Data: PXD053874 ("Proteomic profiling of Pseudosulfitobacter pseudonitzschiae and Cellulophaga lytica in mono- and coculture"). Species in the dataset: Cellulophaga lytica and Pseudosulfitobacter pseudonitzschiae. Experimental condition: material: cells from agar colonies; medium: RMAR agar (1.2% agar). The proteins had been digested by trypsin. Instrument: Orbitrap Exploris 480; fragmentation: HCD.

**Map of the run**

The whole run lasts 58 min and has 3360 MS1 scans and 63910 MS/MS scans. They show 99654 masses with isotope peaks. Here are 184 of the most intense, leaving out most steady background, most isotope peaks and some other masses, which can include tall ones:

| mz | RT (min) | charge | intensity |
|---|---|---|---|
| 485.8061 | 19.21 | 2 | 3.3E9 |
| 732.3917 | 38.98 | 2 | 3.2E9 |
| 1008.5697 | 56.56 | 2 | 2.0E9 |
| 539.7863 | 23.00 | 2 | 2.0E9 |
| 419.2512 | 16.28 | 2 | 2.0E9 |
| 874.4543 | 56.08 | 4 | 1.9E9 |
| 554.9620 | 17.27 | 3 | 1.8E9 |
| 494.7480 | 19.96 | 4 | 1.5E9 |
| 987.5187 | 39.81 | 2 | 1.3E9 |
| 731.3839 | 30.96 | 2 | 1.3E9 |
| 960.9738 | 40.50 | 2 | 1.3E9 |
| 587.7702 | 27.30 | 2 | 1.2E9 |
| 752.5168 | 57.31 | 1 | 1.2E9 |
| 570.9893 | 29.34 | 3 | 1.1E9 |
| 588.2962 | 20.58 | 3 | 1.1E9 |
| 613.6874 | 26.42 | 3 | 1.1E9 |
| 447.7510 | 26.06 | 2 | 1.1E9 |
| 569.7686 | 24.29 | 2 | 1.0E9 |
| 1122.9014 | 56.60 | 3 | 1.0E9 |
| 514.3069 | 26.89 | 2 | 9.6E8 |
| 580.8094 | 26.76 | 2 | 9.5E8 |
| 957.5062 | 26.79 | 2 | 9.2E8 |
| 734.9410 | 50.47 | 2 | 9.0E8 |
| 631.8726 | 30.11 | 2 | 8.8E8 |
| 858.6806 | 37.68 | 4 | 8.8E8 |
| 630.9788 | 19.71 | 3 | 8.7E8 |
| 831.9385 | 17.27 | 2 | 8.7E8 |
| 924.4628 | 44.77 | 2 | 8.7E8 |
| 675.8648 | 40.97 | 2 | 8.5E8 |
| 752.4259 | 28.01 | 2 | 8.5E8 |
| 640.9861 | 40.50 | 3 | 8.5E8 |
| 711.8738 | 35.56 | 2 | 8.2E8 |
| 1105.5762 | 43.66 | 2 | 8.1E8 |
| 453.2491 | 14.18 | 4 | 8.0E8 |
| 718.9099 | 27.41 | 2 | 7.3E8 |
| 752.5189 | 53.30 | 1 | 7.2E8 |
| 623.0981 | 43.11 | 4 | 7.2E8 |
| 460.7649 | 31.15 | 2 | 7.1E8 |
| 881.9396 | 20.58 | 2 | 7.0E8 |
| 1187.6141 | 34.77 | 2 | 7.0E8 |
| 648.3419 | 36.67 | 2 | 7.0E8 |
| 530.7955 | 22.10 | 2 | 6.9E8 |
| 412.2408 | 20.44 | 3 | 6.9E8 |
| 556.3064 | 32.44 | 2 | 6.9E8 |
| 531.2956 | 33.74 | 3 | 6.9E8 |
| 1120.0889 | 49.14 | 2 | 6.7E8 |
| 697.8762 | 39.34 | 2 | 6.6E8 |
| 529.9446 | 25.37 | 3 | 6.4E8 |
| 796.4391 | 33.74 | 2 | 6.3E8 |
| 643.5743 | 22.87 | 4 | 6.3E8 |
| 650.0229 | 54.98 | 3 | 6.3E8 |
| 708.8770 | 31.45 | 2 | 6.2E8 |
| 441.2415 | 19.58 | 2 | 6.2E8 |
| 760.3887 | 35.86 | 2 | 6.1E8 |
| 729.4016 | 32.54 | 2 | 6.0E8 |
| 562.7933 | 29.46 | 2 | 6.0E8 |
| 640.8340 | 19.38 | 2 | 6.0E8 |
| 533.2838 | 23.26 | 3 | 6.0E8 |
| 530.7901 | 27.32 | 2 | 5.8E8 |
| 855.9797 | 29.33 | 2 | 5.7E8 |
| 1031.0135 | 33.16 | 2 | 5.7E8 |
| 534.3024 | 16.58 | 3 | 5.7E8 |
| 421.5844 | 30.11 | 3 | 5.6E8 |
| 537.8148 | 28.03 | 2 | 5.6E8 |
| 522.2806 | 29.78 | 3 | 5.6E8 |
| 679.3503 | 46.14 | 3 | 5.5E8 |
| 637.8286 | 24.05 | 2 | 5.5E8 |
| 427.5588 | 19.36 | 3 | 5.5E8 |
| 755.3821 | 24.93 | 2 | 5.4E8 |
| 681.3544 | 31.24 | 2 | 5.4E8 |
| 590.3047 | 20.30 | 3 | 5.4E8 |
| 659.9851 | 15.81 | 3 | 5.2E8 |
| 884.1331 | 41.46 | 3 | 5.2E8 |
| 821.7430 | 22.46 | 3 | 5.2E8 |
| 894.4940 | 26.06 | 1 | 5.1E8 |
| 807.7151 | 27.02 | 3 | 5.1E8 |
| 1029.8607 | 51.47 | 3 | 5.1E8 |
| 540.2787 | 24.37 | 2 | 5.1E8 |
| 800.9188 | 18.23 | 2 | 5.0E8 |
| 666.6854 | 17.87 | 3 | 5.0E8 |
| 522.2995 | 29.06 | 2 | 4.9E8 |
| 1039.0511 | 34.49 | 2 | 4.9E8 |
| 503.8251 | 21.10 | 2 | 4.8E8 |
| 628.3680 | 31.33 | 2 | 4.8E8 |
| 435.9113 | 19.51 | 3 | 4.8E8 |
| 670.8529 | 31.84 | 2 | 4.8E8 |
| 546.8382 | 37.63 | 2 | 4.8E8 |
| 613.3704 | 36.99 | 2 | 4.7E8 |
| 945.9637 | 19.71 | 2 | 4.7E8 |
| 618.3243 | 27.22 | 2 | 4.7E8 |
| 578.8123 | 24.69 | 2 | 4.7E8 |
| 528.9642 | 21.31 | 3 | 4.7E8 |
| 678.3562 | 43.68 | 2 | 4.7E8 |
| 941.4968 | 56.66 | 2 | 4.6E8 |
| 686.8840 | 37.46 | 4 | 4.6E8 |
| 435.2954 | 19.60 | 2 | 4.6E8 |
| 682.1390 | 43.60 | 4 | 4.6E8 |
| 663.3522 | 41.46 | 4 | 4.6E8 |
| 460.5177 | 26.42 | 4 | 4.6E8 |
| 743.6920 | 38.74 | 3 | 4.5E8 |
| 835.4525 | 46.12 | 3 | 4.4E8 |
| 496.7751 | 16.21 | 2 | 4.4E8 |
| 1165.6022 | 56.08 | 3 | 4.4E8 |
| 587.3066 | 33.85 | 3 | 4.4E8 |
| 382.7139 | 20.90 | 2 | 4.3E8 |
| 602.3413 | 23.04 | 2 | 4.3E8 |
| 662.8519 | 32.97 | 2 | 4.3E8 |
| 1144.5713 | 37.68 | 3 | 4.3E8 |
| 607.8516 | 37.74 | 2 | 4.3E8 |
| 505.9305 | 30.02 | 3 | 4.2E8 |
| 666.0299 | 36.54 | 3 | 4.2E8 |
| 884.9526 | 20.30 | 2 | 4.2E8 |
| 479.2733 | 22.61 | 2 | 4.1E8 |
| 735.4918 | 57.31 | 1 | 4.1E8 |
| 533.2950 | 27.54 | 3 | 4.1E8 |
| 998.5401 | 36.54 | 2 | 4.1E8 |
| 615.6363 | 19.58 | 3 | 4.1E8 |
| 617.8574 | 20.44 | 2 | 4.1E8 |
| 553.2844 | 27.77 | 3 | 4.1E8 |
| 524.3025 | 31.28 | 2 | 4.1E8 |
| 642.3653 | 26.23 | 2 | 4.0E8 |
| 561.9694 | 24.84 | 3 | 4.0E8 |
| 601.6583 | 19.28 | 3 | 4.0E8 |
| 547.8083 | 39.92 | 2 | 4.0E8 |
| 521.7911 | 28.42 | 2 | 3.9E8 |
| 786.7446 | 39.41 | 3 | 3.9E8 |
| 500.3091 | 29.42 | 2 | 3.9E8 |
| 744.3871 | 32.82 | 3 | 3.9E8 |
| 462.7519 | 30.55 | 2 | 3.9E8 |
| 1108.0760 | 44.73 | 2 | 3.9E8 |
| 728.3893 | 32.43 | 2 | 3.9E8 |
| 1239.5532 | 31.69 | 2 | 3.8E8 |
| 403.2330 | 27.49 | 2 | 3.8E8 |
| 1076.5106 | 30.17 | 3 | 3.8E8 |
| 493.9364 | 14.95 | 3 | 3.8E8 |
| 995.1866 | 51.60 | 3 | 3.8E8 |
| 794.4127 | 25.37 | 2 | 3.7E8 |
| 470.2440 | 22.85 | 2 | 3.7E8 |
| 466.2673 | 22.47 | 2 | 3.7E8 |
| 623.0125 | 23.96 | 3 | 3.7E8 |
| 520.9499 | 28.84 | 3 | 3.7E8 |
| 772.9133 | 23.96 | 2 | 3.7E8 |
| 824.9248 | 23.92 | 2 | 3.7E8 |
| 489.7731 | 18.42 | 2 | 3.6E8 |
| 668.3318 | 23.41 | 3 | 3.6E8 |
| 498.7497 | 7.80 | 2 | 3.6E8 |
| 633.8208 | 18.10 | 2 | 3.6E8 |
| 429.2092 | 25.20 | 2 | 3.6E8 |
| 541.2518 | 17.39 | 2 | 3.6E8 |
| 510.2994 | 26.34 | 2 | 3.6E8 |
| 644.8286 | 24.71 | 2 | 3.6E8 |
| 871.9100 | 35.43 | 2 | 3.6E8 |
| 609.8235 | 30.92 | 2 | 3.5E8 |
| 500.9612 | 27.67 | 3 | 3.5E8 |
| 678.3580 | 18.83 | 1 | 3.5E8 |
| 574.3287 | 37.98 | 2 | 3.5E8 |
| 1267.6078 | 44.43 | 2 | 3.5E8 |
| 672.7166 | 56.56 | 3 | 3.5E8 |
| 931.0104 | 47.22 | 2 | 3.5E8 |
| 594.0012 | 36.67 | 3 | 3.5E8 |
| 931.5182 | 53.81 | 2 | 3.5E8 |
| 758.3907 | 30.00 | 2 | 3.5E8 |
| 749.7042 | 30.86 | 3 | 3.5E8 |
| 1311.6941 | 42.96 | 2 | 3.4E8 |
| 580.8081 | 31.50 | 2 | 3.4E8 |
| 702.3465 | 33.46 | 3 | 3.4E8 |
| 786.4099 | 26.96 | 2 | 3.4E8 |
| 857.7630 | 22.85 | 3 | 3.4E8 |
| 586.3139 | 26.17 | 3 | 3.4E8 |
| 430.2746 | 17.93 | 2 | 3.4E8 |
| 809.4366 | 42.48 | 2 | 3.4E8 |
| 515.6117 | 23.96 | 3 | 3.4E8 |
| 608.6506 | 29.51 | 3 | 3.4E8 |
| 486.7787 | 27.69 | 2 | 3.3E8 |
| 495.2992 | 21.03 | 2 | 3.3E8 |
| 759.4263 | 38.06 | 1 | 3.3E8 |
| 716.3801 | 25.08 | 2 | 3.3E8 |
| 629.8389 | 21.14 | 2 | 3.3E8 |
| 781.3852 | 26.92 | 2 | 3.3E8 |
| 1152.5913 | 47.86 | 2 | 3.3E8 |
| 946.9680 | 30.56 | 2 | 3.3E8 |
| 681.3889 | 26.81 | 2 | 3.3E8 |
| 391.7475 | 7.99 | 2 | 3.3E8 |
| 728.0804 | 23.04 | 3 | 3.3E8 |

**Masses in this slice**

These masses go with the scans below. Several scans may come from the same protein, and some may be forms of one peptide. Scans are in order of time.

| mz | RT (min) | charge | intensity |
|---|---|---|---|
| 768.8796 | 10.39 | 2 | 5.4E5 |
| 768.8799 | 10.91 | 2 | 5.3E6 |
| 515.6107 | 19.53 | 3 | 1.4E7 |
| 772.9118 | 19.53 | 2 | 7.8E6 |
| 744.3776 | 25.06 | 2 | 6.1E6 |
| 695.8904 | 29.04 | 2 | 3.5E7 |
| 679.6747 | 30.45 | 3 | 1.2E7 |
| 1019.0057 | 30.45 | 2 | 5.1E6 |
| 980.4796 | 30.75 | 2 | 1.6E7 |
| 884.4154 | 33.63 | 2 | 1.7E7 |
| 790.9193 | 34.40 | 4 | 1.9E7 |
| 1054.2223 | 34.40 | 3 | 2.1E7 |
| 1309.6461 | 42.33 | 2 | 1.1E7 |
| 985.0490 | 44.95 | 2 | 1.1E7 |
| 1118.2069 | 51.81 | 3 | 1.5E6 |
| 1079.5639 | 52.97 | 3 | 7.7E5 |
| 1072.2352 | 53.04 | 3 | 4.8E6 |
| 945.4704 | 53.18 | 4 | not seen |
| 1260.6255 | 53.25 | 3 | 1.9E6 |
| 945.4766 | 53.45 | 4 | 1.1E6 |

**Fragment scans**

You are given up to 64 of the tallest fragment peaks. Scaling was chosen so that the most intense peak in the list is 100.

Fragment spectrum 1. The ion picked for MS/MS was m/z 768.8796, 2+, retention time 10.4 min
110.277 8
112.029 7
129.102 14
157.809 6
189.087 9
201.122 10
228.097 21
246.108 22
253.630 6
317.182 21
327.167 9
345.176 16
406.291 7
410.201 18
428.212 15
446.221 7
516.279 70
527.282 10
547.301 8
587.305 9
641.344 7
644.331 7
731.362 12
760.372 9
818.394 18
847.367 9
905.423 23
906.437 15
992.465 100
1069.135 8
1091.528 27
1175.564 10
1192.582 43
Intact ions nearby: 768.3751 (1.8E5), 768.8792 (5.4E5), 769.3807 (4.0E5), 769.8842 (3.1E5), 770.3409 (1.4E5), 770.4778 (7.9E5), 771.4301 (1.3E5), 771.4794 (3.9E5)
Peak identities: 129.102 y1-H2O, 189.087 b2, 201.122 y2-NH3, 228.097 b3-H2O, 246.108 b3, 317.182 a4, 327.167 b4-H2O, 345.176 b4, 428.212 b5-H2O, 446.221 b5, 516.279 y6, 527.282 b6-H2O, 587.305 y7, 644.331 y8, 731.362 y9, 760.372 prec-NH3++, 818.394 y10, 905.423 y11, 992.465 y12, 1091.528 y13, 1175.564 b14, 1192.582 y14
Sequences that fit:
1) TSGVTVSSSSGAPGSGAK	99%
Source protein: TonB-dependent receptor plug (Celly_2352, F0RGW7)

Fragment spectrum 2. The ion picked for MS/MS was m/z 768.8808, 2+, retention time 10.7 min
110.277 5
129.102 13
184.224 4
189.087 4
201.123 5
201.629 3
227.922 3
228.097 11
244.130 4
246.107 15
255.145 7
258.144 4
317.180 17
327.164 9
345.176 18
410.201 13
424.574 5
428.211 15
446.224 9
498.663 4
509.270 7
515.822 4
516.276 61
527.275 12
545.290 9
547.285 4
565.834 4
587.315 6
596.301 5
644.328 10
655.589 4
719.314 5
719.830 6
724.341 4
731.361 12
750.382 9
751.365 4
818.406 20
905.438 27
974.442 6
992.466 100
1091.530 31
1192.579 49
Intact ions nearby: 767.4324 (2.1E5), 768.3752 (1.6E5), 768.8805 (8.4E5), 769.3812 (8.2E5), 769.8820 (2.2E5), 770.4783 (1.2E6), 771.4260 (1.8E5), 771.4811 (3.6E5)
Same precursor as scan 1 and at about the same time. The peaks in common include scan 1's y7, y8, y9, y10, y11, y12, y13 and y14.
Peak identities: 129.102 y1-H2O, 189.087 b2, 201.123 y2-NH3, 228.097 b3-H2O, 244.130 int SGV, 246.107 b3, 258.144 y3-NH3, 317.180 a4, 327.164 b4-H2O, 345.176 b4, 428.211 b5-H2O, 446.224 b5, 516.276 y6, 527.275 b6-H2O, 545.290 b6, 587.315 y7, 644.328 y8, 731.361 y9, 818.406 y10, 905.438 y11, 974.442 y12-H2O, 992.466 y12, 1091.530 y13, 1192.579 y14
Sequences that fit:
1) TSGVTVSSSSGAPGSGAK	99%
Source protein: TonB-dependent receptor plug (Celly_2352, F0RGW7)

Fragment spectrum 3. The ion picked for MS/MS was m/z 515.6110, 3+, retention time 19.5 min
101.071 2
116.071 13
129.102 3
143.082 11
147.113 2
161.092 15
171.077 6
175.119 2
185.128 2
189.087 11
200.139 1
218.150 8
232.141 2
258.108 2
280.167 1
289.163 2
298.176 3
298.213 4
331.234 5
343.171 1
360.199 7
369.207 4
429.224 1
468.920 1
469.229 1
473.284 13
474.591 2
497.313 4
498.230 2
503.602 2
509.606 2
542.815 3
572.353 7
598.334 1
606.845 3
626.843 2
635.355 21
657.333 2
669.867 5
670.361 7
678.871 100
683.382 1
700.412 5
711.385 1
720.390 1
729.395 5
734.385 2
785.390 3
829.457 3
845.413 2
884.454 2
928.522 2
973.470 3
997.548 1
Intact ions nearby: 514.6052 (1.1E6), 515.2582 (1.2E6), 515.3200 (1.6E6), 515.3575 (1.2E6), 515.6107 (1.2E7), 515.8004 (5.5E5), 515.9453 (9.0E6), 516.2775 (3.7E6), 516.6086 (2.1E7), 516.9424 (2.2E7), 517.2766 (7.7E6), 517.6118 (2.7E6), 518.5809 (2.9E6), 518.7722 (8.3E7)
Peak identities: 101.071 immonium Q, 161.092 a2, 171.077 b2-H2O, 175.119 y1, 189.087 b2, 232.141 y2, 258.108 b3-H2O, 343.171 y3-NH3, 360.199 y3, 429.224 int SGQR, 473.284 y4, 509.606 prec-H2O+++, 542.815 y9++, 572.353 y5, 598.334 y10-NH3++, 606.845 y10++, 626.843 y11-NH3++, 635.355 y11++, 669.867 y12-H2O++, 670.361 y12-NH3++, 678.871 y12++, 683.382 y6-NH3, 700.412 y6, 720.390 y13-H2O++, 729.395 y13++, 829.457 y7, 845.413 b8, 928.522 y8, 973.470 b9
Sequences that fit:
1) STSGQRVEQVLQGR	99%
Source protein: TonB-dependent receptor plug (Celly_2352, F0RGW7)

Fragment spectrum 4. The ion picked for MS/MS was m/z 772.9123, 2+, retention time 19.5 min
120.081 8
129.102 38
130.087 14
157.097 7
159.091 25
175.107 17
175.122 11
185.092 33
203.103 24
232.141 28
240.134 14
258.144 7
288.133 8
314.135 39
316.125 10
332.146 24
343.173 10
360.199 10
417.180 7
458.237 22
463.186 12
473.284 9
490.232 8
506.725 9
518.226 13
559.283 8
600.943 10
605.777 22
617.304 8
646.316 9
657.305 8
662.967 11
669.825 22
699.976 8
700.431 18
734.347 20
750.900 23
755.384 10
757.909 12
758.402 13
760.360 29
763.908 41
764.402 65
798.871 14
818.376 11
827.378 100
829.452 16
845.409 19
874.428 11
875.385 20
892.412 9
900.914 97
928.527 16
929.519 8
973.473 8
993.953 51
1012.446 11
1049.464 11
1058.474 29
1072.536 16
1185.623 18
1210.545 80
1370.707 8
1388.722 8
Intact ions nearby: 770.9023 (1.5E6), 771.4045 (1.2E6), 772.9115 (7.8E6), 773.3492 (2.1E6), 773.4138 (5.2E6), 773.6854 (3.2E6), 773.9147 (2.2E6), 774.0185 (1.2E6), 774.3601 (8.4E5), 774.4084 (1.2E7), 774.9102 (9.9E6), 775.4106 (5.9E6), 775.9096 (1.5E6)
The same neutral mass as scan 3, at another charge and at about the same time. The peaks in common include scan 3's b8, b9, y1, y2, y3, y4, y7 and y8.
Peak identities: 175.122 y1, 232.141 y2, 343.173 y3-NH3, 360.199 y3, 473.284 y4, 617.304 b6, 763.908 prec-H2O++, 764.402 prec-NH3++, 829.452 y7, 845.409 b8, 928.527 y8, 973.473 b9, 1072.536 b10, 1185.623 b11, 1370.707 b13
Sequences that fit:
1) STSGQRVEQVLQGR	99%
Source protein: TonB-dependent receptor plug (Celly_2352, F0RGW7)

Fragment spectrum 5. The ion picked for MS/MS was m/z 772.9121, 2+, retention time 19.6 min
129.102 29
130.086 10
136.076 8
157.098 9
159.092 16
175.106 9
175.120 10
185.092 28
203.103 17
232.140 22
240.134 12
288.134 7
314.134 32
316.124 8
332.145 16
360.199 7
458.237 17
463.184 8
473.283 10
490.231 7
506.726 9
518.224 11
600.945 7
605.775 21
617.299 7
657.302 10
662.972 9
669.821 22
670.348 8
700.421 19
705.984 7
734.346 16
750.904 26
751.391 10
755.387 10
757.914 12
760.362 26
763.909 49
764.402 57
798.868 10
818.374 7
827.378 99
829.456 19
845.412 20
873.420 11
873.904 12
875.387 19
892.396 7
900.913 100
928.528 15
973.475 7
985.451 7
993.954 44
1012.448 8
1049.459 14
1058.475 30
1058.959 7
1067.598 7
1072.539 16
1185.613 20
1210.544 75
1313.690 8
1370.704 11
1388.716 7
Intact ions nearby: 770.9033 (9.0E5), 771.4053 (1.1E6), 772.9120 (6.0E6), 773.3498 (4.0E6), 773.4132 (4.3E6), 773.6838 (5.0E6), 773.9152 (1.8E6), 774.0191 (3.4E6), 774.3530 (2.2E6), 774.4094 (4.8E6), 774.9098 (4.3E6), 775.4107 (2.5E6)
The same precursor as scan 4 and at about the same time. Recurring here: that scan's b11, b13, y1, y2, y3, y4, y7 and y8.
Peak identities: 175.120 y1, 232.140 y2, 360.199 y3, 473.283 y4, 617.299 b6, 670.348 y12-NH3++, 700.421 y6, 763.909 prec-H2O++, 764.402 prec-NH3++, 829.456 y7, 845.412 b8, 928.528 y8, 973.475 b9, 1067.598 y9-NH3, 1072.539 b10, 1185.613 b11, 1313.690 b12, 1370.704 b13
Sequences that fit:
1) STSGQRVEQVLQGR	99%
Source protein: TonB-dependent receptor plug (Celly_2352, F0RGW7)

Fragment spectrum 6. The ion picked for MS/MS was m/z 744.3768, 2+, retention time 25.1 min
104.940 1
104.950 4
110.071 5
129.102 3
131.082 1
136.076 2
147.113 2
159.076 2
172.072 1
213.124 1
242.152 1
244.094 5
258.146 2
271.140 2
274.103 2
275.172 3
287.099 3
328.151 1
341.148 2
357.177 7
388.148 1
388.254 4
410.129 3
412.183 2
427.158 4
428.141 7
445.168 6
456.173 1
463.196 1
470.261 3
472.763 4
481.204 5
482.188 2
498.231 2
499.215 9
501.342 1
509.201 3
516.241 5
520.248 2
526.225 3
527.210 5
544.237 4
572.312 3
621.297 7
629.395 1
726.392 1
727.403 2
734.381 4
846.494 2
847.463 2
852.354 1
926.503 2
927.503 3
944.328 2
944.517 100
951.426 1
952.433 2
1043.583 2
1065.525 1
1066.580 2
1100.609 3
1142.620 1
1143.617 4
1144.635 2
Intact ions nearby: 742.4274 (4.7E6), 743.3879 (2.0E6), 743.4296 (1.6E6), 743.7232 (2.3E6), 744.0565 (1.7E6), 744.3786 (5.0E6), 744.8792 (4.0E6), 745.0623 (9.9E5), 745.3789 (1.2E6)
Peak identities: 131.082 a2, 159.076 b2, 172.072 int NG, 271.140 int NGV, 274.103 b3, 287.099 int DNG, 388.148 b4, 427.158 b5-H2O, 428.141 b5-NH3, 445.168 b5, 472.763 y9++, 516.241 a6, 520.248 y5, 526.225 b6-H2O, 527.210 b6-NH3, 544.237 b6, 621.297 y6, 734.381 y7, 847.463 y8, 926.503 y9-H2O, 944.517 y9, 1043.583 y10, 1100.609 y11
Sequences that fit:
1) SADNGVPLLTSSNGR	99%
Source protein: TonB-dependent receptor plug (Celly_2352, F0RGW7)

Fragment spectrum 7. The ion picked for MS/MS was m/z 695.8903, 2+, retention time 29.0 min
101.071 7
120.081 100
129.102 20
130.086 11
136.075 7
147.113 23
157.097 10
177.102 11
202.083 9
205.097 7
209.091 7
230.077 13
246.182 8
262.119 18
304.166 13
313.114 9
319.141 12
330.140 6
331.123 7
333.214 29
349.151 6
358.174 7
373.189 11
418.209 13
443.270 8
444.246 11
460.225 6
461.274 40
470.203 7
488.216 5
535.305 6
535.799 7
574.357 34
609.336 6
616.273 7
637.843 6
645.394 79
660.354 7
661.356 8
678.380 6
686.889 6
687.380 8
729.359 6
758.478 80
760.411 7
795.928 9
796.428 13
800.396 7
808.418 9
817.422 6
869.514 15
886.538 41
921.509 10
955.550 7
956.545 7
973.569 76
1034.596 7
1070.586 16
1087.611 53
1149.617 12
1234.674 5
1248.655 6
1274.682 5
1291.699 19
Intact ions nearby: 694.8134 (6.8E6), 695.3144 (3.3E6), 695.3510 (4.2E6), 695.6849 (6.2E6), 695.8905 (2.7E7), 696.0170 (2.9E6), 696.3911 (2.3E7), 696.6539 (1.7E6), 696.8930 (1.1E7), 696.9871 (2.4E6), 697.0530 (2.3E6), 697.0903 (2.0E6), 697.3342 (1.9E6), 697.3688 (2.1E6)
Peak identities: 101.071 immonium Q, 120.081 immonium F, 129.102 a2, 130.086 y1-NH3, 147.113 y1, 157.097 b2, 177.102 int GF-CO, 202.083 int NS, 205.097 int GF, 246.182 y2, 262.119 int FN, 304.166 b3, 319.141 int GFN, 330.140 int NSQ, 333.214 y3, 349.151 int FNS, 418.209 b4, 444.246 y4-NH3, 461.274 y4, 488.216 b5-NH3, 535.305 y10-H2O++, 535.799 y10-NH3++, 574.357 y5, 609.336 y11-NH3++, 616.273 b6-NH3, 637.843 y12-NH3++, 645.394 y6, 686.889 prec-H2O++, 687.380 prec-NH3++, 729.359 b7-NH3, 758.478 y7, 800.396 b8-NH3, 817.422 b8, 869.514 y8-NH3, 886.538 y8, 955.550 y9-H2O, 956.545 y9-NH3, 973.569 y9, 1070.586 y10-NH3, 1087.611 y10, 1234.674 y11, 1274.682 y12-NH3, 1291.699 y12
Sequences that fit:
1) VGFNSQLAIQSVK	99%
Source protein: TonB-dependent receptor plug (Celly_2352, F0RGW7)

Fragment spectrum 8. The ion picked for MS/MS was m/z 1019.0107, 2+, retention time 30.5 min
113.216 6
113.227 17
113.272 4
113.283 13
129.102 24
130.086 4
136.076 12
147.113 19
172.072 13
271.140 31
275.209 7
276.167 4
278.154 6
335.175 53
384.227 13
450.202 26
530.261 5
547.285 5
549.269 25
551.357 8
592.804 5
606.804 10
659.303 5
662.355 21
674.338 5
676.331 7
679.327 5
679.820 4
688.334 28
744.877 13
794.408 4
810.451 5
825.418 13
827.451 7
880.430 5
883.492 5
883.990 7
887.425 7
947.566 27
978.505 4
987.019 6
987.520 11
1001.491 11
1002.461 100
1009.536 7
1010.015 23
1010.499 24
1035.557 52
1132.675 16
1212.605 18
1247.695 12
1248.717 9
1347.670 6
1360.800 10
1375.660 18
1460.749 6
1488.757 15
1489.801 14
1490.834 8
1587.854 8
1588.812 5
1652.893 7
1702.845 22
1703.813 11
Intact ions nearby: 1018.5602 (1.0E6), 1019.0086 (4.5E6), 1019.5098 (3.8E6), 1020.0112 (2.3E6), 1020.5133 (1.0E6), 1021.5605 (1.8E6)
Peak identities: 129.102 y1-H2O, 130.086 y1-NH3, 136.076 immonium Y, 147.113 y1, 172.072 int GN, 278.154 y2, 335.175 y3, 450.202 y4, 549.269 y5, 606.804 b13++, 662.355 y6, 676.331 y12++, 679.327 b14-H2O++, 679.820 b14-NH3++, 688.334 b14++, 744.877 b15++, 794.408 b16++, 825.418 y7, 880.430 b18++, 887.425 b10, 1002.461 b11, 1010.015 prec-H2O++, 1010.499 prec-NH3++, 1035.557 y9, 1212.605 b13, 1347.670 a14, 1375.660 b14, 1460.749 a15, 1488.757 b15, 1702.845 b17
Sequences that fit:
1) IRGAGSSGNSDPLYIVDGMK	99%
Source protein: TonB-dependent receptor plug (Celly_2352, F0RGW7)

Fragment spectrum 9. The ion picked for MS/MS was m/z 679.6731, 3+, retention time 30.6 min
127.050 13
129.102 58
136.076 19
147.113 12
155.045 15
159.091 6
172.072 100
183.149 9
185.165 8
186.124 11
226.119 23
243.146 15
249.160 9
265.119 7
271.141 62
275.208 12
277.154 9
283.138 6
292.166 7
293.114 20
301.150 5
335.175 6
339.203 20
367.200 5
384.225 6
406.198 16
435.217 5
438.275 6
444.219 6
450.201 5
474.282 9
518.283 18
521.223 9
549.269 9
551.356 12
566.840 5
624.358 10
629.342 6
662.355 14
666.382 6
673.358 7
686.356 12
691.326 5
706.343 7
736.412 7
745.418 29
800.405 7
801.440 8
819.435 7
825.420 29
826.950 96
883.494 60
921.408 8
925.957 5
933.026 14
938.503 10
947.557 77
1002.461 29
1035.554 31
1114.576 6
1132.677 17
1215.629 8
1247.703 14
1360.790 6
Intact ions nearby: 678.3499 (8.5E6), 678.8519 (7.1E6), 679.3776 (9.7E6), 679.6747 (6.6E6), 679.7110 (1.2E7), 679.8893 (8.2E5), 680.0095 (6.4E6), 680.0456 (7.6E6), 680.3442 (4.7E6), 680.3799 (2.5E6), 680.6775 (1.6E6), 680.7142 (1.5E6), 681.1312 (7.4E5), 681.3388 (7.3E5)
The same neutral mass as scan 8, at another charge and at about the same time. Shared peaks include scan 8's b11, y1, y3, y4, y5, y6, y7 and y9.
Peak identities: 129.102 y1-H2O, 136.076 immonium Y, 147.113 y1, 335.175 y3, 435.217 b10-H2O++, 444.219 b10++, 450.201 y4, 518.283 y9++, 549.269 y5, 629.342 b7, 662.355 y6, 686.356 b8, 800.405 b9, 825.420 y7, 938.503 y8, 1002.461 b11, 1035.554 y9
Sequences that fit:
1) IRGAGSSGNSDPLYIVDGMK	99%
Source protein: TonB-dependent receptor plug (Celly_2352, F0RGW7)
Probably co-isolated: GNVLYELDGKPALDLYKK/3 at m/z 679.37, with 172.072 b2, 271.141 b3, 275.208 y2, 384.225 b4, 551.356 y4, 666.382 y5, 947.557 y8, 1132.677 y10, 1247.703 y11, 1360.790 y12

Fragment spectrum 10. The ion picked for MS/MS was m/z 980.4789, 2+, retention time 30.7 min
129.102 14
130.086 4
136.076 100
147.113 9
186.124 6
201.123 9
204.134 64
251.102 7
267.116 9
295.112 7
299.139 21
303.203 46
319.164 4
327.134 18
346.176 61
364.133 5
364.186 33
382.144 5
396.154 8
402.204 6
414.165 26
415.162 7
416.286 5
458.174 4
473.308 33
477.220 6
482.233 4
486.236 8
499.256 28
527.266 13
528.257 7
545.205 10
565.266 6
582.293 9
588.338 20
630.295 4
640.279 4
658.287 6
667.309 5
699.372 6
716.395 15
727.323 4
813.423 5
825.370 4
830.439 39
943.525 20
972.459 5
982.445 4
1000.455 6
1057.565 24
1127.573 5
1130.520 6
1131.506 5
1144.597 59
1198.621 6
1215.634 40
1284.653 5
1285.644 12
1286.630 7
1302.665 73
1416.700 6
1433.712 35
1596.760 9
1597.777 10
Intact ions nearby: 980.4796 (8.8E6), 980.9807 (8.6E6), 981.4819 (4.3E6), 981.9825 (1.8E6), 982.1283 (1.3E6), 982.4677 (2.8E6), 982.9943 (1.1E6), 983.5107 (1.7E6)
Peak identities: 129.102 y1-H2O, 130.086 y1-NH3, 136.076 immonium Y, 147.113 y1, 186.124 y2-H2O, 201.123 b2, 204.134 y2, 251.102 int SY, 267.116 int YM-CO, 295.112 int YM, 299.139 int YY-CO, 303.203 y3, 327.134 int YY, 346.176 b3-H2O, 364.133 int YMS-H2O, 364.186 b3, 382.144 int YMS, 396.154 int SYY-H2O, 414.165 int SYY, 416.286 y4, 458.174 int YYM, 473.308 y5, 545.205 int SYYM, 588.338 y6, 630.295 a5, 640.279 b5-H2O, 658.287 b5, 699.372 y7-NH3, 716.395 y7, 830.439 y8, 943.525 y9, 1057.565 y10, 1127.573 y11-NH3, 1130.520 b10, 1144.597 y11, 1215.634 y12, 1284.653 y13-H2O, 1285.644 y13-NH3, 1302.665 y13, 1433.712 y14, 1596.760 y15, 1597.777 y15 iso1
Sequences that fit:
1) LSYYMSASNLNQDGIVGK	99%
Source protein: TonB-dependent receptor plug (Celly_2352, F0RGW7)

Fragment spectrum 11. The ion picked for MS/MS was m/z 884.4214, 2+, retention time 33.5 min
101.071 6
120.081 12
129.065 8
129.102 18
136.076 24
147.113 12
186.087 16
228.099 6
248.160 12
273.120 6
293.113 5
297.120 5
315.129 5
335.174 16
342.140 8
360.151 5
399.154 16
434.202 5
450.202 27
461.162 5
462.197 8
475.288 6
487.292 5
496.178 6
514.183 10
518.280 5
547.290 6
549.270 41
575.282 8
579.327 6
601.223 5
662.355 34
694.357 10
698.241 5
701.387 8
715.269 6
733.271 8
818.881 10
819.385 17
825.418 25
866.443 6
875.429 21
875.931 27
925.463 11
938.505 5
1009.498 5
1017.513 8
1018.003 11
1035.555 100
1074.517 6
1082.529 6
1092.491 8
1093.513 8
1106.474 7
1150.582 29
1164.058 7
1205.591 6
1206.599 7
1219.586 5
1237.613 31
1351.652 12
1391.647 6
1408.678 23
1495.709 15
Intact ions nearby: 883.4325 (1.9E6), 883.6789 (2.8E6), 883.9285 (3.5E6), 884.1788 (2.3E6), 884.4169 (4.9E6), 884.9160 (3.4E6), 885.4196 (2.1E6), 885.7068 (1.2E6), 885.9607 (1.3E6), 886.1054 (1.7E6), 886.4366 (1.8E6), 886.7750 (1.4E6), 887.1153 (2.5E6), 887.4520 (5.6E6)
Against scan 9, this peptide measures about 269.17 Da lighter. The peaks in common include scan 9's y3, y4, y5, y6, y7, y8, y9 and y9++.
Peak identities: 101.071 a2, 129.065 b2, 129.102 y1-H2O, 136.076 immonium Y, 147.113 y1, 186.087 b3, 273.120 b4, 335.174 y3, 342.140 b5-H2O, 360.151 b5, 450.202 y4, 487.292 int PLYI, 518.280 y9++, 549.270 y5, 601.223 b8-NH3, 662.355 y6, 701.387 int PLYIVD, 715.269 b9-H2O, 733.271 b9, 825.418 y7, 938.505 y8, 1035.555 y9, 1106.474 b12, 1150.582 y10, 1237.613 y11, 1351.652 y12, 1391.647 y13-NH3, 1408.678 y13, 1495.709 y14
Sequences that fit:
1) GAGSSGNSDPLYIVDGMK	99%
Source protein: TonB-dependent receptor plug (Celly_2352, F0RGW7)
Probably co-isolated: GKFFVDPGEDIYEGQVIGENSRGDDMTVNITK/4 at m/z 883.43, with 248.160 y2, 475.288 y4, 579.327 b5, 694.357 b6, 1093.513 y10, 1205.591 b11

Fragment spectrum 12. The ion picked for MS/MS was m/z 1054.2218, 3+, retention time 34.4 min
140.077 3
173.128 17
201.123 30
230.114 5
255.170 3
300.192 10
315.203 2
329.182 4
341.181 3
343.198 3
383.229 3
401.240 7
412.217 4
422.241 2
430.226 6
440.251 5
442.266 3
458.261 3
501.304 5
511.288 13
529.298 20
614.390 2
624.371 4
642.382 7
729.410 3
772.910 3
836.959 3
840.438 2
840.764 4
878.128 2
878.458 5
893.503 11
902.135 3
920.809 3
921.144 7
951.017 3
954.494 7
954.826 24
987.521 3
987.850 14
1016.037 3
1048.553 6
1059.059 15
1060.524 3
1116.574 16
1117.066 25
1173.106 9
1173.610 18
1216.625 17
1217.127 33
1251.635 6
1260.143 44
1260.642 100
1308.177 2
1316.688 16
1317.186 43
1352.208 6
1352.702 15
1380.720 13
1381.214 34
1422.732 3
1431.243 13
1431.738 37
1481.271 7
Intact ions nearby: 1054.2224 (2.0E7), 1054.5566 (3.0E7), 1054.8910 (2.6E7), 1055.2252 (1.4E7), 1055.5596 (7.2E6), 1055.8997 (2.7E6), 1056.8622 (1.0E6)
Peak identities: 173.128 a2, 201.123 b2, 230.114 int TGA, 300.192 b3, 329.182 int VTGA, 343.198 int TGAI, 383.229 b4-H2O, 401.240 b4, 440.251 b5-H2O, 458.261 b5, 501.304 a6, 511.288 b6-H2O, 529.298 b6, 614.390 a7, 624.371 b7-H2O, 642.382 b7, 729.410 b8, 772.910 y14++, 836.959 y15++, 893.503 y16++, 951.017 y17++, 954.494 y27+++, 987.521 y28+++, 1048.553 prec-NH3+++, 1059.059 y19++, 1116.574 y20++, 1117.066 b22++, 1173.106 y21++, 1173.610 y21++ iso1, 1216.625 y22++, 1217.127 y22++ iso1, 1251.635 y23-NH3++, 1260.143 y23++, 1260.642 b13, 1308.177 y24-NH3++, 1316.688 y24++, 1317.186 y24++ iso1, 1352.208 y25++, 1352.702 y25++ iso1, 1380.720 y26++, 1381.214 y26++ iso1, 1422.732 y27-NH3++, 1431.243 y27++, 1431.738 y27++ iso1
Sequences that fit:
1) SLVTGAISSIDSEDIKSTSGQRVEQVLQGR	99%
Source protein: TonB-dependent receptor plug (Celly_2352, F0RGW7)

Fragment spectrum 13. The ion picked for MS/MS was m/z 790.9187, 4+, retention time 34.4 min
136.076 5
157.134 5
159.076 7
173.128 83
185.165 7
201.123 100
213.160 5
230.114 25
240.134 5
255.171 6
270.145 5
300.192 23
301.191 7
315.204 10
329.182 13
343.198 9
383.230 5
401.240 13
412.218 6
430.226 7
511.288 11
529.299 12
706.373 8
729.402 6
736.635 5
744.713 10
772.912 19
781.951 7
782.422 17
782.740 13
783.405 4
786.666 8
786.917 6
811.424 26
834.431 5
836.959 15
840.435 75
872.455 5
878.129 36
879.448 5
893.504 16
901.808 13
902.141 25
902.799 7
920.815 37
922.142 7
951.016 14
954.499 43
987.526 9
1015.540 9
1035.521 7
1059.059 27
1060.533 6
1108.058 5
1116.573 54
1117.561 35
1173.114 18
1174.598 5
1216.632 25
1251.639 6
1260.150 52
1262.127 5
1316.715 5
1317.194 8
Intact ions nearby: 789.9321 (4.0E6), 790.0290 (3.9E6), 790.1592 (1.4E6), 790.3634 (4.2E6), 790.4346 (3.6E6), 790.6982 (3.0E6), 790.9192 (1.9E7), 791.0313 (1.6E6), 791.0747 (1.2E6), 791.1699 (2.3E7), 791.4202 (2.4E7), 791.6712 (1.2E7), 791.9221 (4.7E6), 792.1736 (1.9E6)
The same neutral mass as scan 12, at another charge and at about the same time. Recurring here: that scan's y17++, y19++, y20++, y21++, y22++, y23++, y27+++ and y28+++.
Peak identities: 159.076 int TG, 173.128 a2, 185.165 int LV-CO, 201.123 b2, 213.160 int LV, 230.114 int TGA, 300.192 b3, 329.182 int VTGA, 343.198 int TGAI, 383.230 b4-H2O, 401.240 b4, 511.288 b6-H2O, 529.299 b6, 706.373 y19+++, 729.402 y13++, 744.713 y20+++, 772.912 y14++, 782.422 y21+++, 786.666 prec-NH3++++, 786.917 prec-NH3++++ iso1, 811.424 y22+++, 836.959 y15++, 840.435 y23+++, 878.129 y24+++, 893.504 y16++, 901.808 y25+++, 902.141 y25+++ iso1, 920.815 y26+++, 951.016 y17++, 954.499 y27+++, 987.526 y28+++, 1015.540 y18++, 1059.059 y19++, 1108.058 b22-H2O++, 1116.573 y20++, 1173.114 y21++, 1216.632 y22++, 1251.639 y23-NH3++, 1260.150 y23++
Sequences that fit:
1) SLVTGAISSIDSEDIKSTSGQRVEQVLQGR	99%
Source protein: TonB-dependent receptor plug (Celly_2352, F0RGW7)

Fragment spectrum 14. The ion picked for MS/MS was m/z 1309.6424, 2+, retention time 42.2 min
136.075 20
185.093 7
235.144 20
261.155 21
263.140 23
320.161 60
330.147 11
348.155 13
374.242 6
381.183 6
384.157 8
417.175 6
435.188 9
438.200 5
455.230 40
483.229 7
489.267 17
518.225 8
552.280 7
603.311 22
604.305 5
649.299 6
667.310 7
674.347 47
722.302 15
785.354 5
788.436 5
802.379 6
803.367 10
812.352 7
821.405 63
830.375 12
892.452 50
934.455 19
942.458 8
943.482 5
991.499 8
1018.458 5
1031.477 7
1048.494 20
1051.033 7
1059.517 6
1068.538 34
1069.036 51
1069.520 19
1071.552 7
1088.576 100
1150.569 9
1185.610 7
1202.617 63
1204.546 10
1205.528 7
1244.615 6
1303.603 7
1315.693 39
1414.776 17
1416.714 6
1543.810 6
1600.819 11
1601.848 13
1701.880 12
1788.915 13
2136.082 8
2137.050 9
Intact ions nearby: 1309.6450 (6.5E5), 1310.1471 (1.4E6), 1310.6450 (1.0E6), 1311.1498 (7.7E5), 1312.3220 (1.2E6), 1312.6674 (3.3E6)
Peak identities: 136.075 immonium Y, 185.093 int PS, 235.144 a2, 261.155 y2, 263.140 b2, 320.161 b3, 330.147 int YPS-H2O, 348.155 int YPS, 374.242 y3, 384.157 int YGY, 435.188 int PSYS, 455.230 a4, 483.229 b4, 489.267 y4, 603.311 y5, 649.299 b6-H2O, 667.310 b6, 674.347 y6, 802.379 a7, 812.352 b7-H2O, 821.405 y7, 830.375 b7, 892.452 y8, 1018.458 b9, 1059.517 y20-H2O++, 1068.538 y20++, 1069.036 y20++ iso1, 1071.552 y10-NH3, 1088.576 y10, 1202.617 y11, 1303.603 b12, 1315.693 y12, 1414.776 y13, 1543.810 y14, 1600.819 y15, 1701.880 y16, 1788.915 y17, 2136.082 y20
Sequences that fit:
1) VYGYPSYSTGEVINPVAFANDINK	99%
Source protein: TonB-dependent receptor plug (Celly_2352, F0RGW7)

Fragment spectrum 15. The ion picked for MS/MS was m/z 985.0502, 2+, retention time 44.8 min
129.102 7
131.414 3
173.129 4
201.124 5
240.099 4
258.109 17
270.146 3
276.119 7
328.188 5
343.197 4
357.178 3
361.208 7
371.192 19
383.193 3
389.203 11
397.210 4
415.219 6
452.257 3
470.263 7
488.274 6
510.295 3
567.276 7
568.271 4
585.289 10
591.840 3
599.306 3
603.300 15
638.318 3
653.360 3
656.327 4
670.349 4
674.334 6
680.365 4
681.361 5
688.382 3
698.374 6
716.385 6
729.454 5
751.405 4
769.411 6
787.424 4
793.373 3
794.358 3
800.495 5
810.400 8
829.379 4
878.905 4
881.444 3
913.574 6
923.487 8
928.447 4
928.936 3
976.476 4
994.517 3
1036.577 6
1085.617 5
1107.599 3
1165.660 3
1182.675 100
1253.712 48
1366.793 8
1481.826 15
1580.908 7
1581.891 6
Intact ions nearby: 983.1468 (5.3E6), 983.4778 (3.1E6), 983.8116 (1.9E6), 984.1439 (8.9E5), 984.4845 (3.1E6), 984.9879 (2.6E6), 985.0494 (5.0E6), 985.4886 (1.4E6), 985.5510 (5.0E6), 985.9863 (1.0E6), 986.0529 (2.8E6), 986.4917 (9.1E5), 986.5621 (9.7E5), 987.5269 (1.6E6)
Peak identities: 129.102 y1-H2O, 173.129 int SI-CO, 201.124 int SI, 258.109 b3-H2O, 276.119 b3, 328.188 int IVD, 357.178 int NLE, 361.208 a4, 371.192 b4-H2O, 383.193 int PGDI, 389.203 b4, 397.210 int DIAP, 415.219 int SIVD, 470.263 b5-H2O, 488.274 b5, 568.271 int PGDIAN, 585.289 b6-H2O, 591.840 y11++, 603.300 b6, 698.374 b7-H2O, 716.385 b7, 729.454 y6, 769.411 b8-H2O, 787.424 b8, 800.495 y7, 913.574 y8, 923.487 b10-H2O, 1085.617 y10, 1165.660 y11-NH3, 1182.675 y11, 1253.712 y12, 1366.793 y13, 1481.826 y14, 1580.908 y15
Sequences that fit:
1) TSSIVDIAPGDIANLEILK	99%
Source protein: TonB-dependent receptor plug (Celly_2352, F0RGW7)

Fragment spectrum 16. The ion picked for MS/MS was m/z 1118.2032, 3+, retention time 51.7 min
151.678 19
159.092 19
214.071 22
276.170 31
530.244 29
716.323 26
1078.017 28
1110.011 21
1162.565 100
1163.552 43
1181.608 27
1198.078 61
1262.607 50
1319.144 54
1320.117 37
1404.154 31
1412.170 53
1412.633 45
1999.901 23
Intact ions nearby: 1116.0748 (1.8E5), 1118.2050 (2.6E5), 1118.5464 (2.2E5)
Peak identities: 159.092 immonium W, 276.170 y2, 530.244 b5, 716.323 b6, 1162.565 y21++, 1198.078 y22++, 1262.607 y23++, 1319.144 y24++, 1412.170 y25++
Sequences that fit:
1) ADITEWLEAGINATYSITDKNGIQENNDTR	60%
Source protein: TonB-dependent receptor plug (Celly_2352, F0RGW7), if the peptide is right

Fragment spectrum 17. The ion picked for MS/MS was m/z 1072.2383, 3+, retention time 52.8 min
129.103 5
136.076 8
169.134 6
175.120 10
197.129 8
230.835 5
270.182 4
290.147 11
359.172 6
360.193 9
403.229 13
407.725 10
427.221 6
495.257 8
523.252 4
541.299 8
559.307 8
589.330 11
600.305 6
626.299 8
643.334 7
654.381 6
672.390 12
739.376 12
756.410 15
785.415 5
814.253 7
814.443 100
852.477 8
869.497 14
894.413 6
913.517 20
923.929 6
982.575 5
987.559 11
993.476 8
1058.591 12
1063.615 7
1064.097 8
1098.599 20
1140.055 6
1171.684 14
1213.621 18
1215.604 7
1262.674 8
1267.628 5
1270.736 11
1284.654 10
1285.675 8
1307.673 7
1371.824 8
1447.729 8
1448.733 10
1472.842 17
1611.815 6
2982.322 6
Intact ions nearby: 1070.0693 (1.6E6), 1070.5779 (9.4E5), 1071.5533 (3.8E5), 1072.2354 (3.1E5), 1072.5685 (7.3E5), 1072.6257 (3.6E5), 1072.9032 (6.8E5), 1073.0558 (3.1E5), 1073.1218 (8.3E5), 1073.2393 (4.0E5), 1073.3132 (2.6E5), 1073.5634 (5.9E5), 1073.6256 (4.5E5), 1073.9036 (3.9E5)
Peak identities: 129.103 a2, 136.076 immonium Y, 169.134 int PV-CO, 175.120 y1, 197.129 int PV, 270.182 b3, 290.147 y2, 360.193 int PVY, 403.229 y3, 407.725 y7++, 427.221 int DPLT, 495.257 b5-NH3, 589.330 y5, 626.299 b6-NH3, 643.334 b6, 739.376 b7-NH3, 756.410 b7, 814.443 y7, 852.477 b8-NH3, 869.497 b8, 913.517 y8, 982.575 b9, 1098.599 y10, 1213.621 y11, 1267.628 y12-NH3, 1284.654 y12, 1447.729 y13, 1448.733 y13 iso1
Sequences that fit:
1) GVIQNMLIIDPLTPVYYADGQVPQSVIDR	99%
Source protein: TonB-dependent receptor plug (Celly_2352, F0RGW7)

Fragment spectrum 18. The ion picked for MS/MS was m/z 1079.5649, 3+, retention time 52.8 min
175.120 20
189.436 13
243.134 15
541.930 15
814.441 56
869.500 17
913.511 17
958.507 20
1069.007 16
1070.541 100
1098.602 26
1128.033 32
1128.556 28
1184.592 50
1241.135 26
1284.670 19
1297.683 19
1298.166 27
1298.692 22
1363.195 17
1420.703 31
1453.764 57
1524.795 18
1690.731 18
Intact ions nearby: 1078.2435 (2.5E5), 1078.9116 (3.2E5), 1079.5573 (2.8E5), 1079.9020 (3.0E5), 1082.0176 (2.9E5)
Peak identities: 175.120 y1, 814.441 y7, 869.500 b8, 913.511 y8, 1070.541 y19++, 1098.602 y10, 1128.033 y20++, 1184.592 y21++, 1241.135 y22++, 1297.683 y23++, 1363.195 y24++
Sequences that fit:
1) GVIQNMLIIDPLTPVYYADGQVPQSVIDR and a sodium ion in place of a proton (+21.982 Da), position not fixed by the fragments	40%
Source protein: TonB-dependent receptor plug (Celly_2352, F0RGW7), if the peptide is right

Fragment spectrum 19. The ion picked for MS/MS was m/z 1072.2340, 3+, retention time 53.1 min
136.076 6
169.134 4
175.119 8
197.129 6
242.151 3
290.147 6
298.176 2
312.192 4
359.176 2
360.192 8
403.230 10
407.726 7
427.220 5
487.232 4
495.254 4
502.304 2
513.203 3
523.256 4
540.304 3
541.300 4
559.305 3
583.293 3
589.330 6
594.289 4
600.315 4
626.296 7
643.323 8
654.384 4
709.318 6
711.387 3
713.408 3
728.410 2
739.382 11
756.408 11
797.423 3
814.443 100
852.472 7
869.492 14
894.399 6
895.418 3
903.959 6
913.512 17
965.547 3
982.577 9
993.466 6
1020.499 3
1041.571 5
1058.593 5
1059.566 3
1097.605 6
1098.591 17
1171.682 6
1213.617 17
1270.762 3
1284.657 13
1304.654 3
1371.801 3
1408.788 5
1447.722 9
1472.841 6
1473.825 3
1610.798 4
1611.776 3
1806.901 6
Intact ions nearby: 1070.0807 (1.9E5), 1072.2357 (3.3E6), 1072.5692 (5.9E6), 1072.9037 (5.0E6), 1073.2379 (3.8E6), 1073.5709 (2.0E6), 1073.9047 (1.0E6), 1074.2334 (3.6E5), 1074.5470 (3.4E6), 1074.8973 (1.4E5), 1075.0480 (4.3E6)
Same precursor as scan 17 and at about the same time. Shared peaks include scan 17's y5, y7, y7++, y8, y10, y11, y12 and y13.
Peak identities: 136.076 immonium Y, 169.134 int PV-CO, 175.119 y1, 197.129 int PV, 242.151 int IQ, 290.147 y2, 298.176 int TPV, 312.192 int PLT, 359.176 int NML, 360.192 int PVY, 403.230 y3, 407.726 y7++, 427.220 int DPLT, 487.232 int IQNM, 495.254 b5-NH3, 502.304 y4, 523.256 int PVYY, 589.330 y5, 594.289 int PVYYA, 626.296 b6-NH3, 643.323 b6, 709.318 int PVYYAD, 728.410 a7, 739.382 b7-NH3, 756.408 b7, 797.423 y7-NH3, 814.443 y7, 852.472 b8-NH3, 869.492 b8, 903.959 y16++, 913.512 y8, 965.547 b9-NH3, 982.577 b9, 1041.571 y9, 1097.605 b10, 1098.591 y10, 1213.617 y11, 1284.657 y12, 1408.788 b13, 1447.722 y13, 1610.798 y14, 1806.901 y16
Sequences that fit:
1) GVIQNMLIIDPLTPVYYADGQVPQSVIDR	99%
Source protein: TonB-dependent receptor plug (Celly_2352, F0RGW7)

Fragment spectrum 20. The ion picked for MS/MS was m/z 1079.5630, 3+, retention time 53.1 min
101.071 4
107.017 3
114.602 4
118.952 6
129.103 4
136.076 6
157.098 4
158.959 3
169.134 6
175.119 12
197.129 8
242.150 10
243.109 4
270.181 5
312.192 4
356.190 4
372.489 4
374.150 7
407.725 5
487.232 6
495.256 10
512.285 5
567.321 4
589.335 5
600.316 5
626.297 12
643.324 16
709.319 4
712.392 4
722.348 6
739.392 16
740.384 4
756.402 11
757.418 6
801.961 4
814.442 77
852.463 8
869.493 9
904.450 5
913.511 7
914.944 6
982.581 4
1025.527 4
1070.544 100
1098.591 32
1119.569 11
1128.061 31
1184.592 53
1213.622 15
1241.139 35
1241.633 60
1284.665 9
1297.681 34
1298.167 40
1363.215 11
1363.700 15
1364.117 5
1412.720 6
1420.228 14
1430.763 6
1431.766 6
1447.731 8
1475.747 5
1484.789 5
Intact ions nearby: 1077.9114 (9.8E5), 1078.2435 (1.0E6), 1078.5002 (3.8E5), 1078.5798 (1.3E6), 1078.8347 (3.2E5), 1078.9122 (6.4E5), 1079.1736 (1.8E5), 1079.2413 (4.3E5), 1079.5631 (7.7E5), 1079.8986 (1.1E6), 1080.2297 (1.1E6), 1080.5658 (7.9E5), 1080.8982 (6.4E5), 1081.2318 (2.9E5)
Against scan 17, the neutral mass is about 21.97 Da heavier. The peaks in common include scan 17's y5, y7, y7++, y8, y10, y11, y12 and y13.
Peak identities: 101.071 immonium Q, 129.103 a2, 136.076 immonium Y, 157.098 b2, 169.134 int PV-CO, 175.119 y1, 197.129 int PV, 242.150 int IQ, 243.109 int QN, 270.181 b3, 312.192 int PLT, 374.150 int QNM, 407.725 y7++, 487.232 int IQNM, 495.256 b5-NH3, 512.285 b5, 589.335 y5, 626.297 b6-NH3, 643.324 b6, 709.319 int PVYYAD, 739.392 b7-NH3, 756.402 b7, 814.442 y7, 852.463 b8-NH3, 869.493 b8, 913.511 y8, 982.581 b9, 1098.591 y10, 1128.061 y20++, 1184.592 y21++, 1213.622 y11, 1241.139 y22++, 1241.633 y22++ iso1, 1284.665 y12, 1297.681 y23++, 1363.215 y24++, 1420.228 y25++, 1430.763 b13, 1431.766 b13 iso1, 1447.731 y13, 1475.747 y26-NH3++
Sequences that fit:
1) GVIQNMLIIDPLTPVYYADGQVPQSVIDR, carrying a sodium ion in place of a proton (+21.982 Da) at an undetermined site	90%
Source protein: TonB-dependent receptor plug (Celly_2352, F0RGW7)

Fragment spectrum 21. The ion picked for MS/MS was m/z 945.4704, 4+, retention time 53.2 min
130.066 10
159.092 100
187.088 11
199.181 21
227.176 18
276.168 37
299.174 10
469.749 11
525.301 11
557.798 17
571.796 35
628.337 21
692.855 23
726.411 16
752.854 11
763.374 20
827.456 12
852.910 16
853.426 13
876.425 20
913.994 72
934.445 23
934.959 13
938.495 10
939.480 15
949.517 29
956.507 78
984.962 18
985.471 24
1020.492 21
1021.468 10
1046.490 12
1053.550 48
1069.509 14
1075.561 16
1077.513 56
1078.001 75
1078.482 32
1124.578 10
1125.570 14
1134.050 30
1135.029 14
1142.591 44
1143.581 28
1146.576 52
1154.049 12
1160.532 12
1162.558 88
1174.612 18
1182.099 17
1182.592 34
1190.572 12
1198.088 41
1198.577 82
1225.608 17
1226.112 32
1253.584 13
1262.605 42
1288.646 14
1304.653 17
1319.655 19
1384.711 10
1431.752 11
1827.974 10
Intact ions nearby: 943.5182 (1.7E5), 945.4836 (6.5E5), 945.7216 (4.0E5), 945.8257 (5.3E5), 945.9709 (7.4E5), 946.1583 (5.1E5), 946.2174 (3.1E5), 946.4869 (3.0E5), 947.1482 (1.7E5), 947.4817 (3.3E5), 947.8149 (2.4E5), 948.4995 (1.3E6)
Peak identities: 159.092 immonium W, 276.168 y2, 299.174 b3, 469.749 b9-H2O++, 571.796 b10++, 628.337 b11++, 692.855 b12++, 726.411 b7, 752.854 y13++, 827.456 b8, 852.910 y15++, 934.445 y16++, 938.495 b9-H2O, 939.480 b9-NH3, 956.507 b9, 984.962 y17++, 985.471 y17++ iso1, 1020.492 y18++, 1046.490 y9, 1077.513 y19++, 1124.578 b10-H2O, 1125.570 b10-NH3, 1134.050 y20++, 1142.591 b10, 1154.049 y21-NH3++, 1160.532 y10, 1162.558 y21++, 1198.088 y22++, 1198.577 y32+++, 1253.584 y23-H2O++, 1262.605 y23++, 1288.646 y11, 1384.711 b12
Sequences that fit:
1) ANIKADITEWLEAGINATYSITDKNGIQENNDTR	99%
Source protein: TonB-dependent receptor plug (Celly_2352, F0RGW7)

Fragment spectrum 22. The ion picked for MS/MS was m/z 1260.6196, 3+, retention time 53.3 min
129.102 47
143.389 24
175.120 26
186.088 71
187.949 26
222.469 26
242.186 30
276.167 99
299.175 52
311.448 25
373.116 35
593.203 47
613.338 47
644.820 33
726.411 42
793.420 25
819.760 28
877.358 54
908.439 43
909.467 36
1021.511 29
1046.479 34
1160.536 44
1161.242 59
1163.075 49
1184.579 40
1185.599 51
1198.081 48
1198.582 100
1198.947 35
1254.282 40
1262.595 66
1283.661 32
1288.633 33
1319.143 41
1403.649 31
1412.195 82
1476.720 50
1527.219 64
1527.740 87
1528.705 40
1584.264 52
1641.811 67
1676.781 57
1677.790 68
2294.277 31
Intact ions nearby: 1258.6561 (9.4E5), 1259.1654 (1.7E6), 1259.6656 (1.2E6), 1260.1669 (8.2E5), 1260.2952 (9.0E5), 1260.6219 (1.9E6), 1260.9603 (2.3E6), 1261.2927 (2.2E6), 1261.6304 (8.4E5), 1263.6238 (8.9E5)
Peak identities: 175.120 y1, 186.088 b2, 242.186 int IK, 276.167 y2, 299.175 b3, 613.338 b6, 644.820 y11++, 726.411 b7, 1046.479 y9, 1160.536 y10, 1198.081 y22++, 1198.582 y22++ iso1, 1254.282 prec-H2O+++, 1262.595 y23++, 1288.633 y11, 1319.143 y24++, 1403.649 y12, 1412.195 y25++, 1476.720 y26++, 1527.219 y27++, 1676.781 y30++
Sequences that fit:
1) ANIKADITEWLEAGINATYSITDKNGIQENNDTR via the M+1 peak	90%
Source protein: TonB-dependent receptor plug (Celly_2352, F0RGW7)

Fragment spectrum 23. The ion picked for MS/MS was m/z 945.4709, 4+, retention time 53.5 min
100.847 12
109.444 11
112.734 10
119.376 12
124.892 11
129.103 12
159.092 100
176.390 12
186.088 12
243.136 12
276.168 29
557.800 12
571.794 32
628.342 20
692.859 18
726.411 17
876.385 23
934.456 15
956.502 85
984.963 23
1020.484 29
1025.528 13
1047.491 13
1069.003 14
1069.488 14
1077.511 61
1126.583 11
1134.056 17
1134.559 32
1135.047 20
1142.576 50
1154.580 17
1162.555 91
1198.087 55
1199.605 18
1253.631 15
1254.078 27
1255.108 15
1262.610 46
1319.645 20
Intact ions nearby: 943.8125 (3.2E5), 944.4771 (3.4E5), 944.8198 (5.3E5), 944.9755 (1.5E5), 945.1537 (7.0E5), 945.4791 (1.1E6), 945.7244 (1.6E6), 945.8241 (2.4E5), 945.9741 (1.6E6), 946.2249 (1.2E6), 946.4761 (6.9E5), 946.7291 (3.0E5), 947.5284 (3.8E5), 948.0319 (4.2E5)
The same precursor as scan 21 and at about the same time. Recurring here: that scan's y16++, y17++, y18++, y19++, y20++, y21++, y22++ and y23++.
Peak identities: 159.092 immonium W, 186.088 b2, 243.136 int LE, 276.168 y2, 571.794 b10++, 628.342 b11++, 692.859 b12++, 726.411 b7, 876.385 y7, 934.456 y16++, 956.502 b9, 984.963 y17++, 1020.484 y18++, 1069.003 y19-NH3++, 1077.511 y19++, 1134.056 y20++, 1134.559 y20++ iso1, 1142.576 b10, 1162.555 y21++, 1198.087 y22++, 1254.078 y23-NH3++, 1262.610 y23++
Sequences that fit:
1) ANIKADITEWLEAGINATYSITDKNGIQENNDTR	90%
Source protein: TonB-dependent receptor plug (Celly_2352, F0RGW7)

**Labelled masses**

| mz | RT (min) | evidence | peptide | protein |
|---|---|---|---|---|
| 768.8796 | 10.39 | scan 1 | TSGVTVSSSSGAPGSGAK | TonB-dependent receptor plug (F0RGW7) |
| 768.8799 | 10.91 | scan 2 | TSGVTVSSSSGAPGSGAK | TonB-dependent receptor plug (F0RGW7) |
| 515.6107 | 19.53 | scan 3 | STSGQRVEQVLQGR | TonB-dependent receptor plug (F0RGW7) |
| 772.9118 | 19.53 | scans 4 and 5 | STSGQRVEQVLQGR | TonB-dependent receptor plug (F0RGW7) |
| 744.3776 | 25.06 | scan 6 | SADNGVPLLTSSNGR | TonB-dependent receptor plug (F0RGW7) |
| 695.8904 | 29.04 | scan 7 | VGFNSQLAIQSVK | TonB-dependent receptor plug (F0RGW7) |
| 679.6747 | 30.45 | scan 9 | IRGAGSSGNSDPLYIVDGMK | TonB-dependent receptor plug (F0RGW7) |
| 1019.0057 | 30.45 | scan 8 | IRGAGSSGNSDPLYIVDGMK | TonB-dependent receptor plug (F0RGW7) |
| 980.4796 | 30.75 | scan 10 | LSYYMSASNLNQDGIVGK | TonB-dependent receptor plug (F0RGW7) |
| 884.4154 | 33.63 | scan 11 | GAGSSGNSDPLYIVDGMK | TonB-dependent receptor plug (F0RGW7) |
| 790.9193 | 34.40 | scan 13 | SLVTGAISSIDSEDIKSTSGQRVEQVLQGR | TonB-dependent receptor plug (F0RGW7) |
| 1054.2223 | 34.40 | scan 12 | SLVTGAISSIDSEDIKSTSGQRVEQVLQGR | TonB-dependent receptor plug (F0RGW7) |
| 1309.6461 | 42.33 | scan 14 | VYGYPSYSTGEVINPVAFANDINK | TonB-dependent receptor plug (F0RGW7) |
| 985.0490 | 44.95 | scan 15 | TSSIVDIAPGDIANLEILK | TonB-dependent receptor plug (F0RGW7) |
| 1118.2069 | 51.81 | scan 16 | ADITEWLEAGINATYSITDKNGIQENNDTR (uncertain) | TonB-dependent receptor plug (F0RGW7), if the peptide is right |
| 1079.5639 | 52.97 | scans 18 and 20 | GVIQNMLIIDPLTPVYYADGQVPQSVIDR + a sodium ion in place of a proton (+21.982 Da) (site open) | TonB-dependent receptor plug (F0RGW7) |
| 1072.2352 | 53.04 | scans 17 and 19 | GVIQNMLIIDPLTPVYYADGQVPQSVIDR | TonB-dependent receptor plug (F0RGW7) |
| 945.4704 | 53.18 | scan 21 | ANIKADITEWLEAGINATYSITDKNGIQENNDTR | TonB-dependent receptor plug (F0RGW7) |
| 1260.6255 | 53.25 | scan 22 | ANIKADITEWLEAGINATYSITDKNGIQENNDTR via the M+1 peak | TonB-dependent receptor plug (F0RGW7) |
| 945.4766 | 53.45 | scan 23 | ANIKADITEWLEAGINATYSITDKNGIQENNDTR | TonB-dependent receptor plug (F0RGW7) |

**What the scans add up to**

- Scans 1, 2, 3, 4, 5, 6, 7, 8, 9, 10, 11, 12, 13, 14, 15, 17, 19, 20, 21, 22 and 23: 12 peptides of TonB-dependent receptor plug (Celly_2352, F0RGW7). These scans cover residues 117-164, 167-205, 236-248, 304-321 and 333-434 of its 1010 residues. Scans 16 and 18 may belong here too.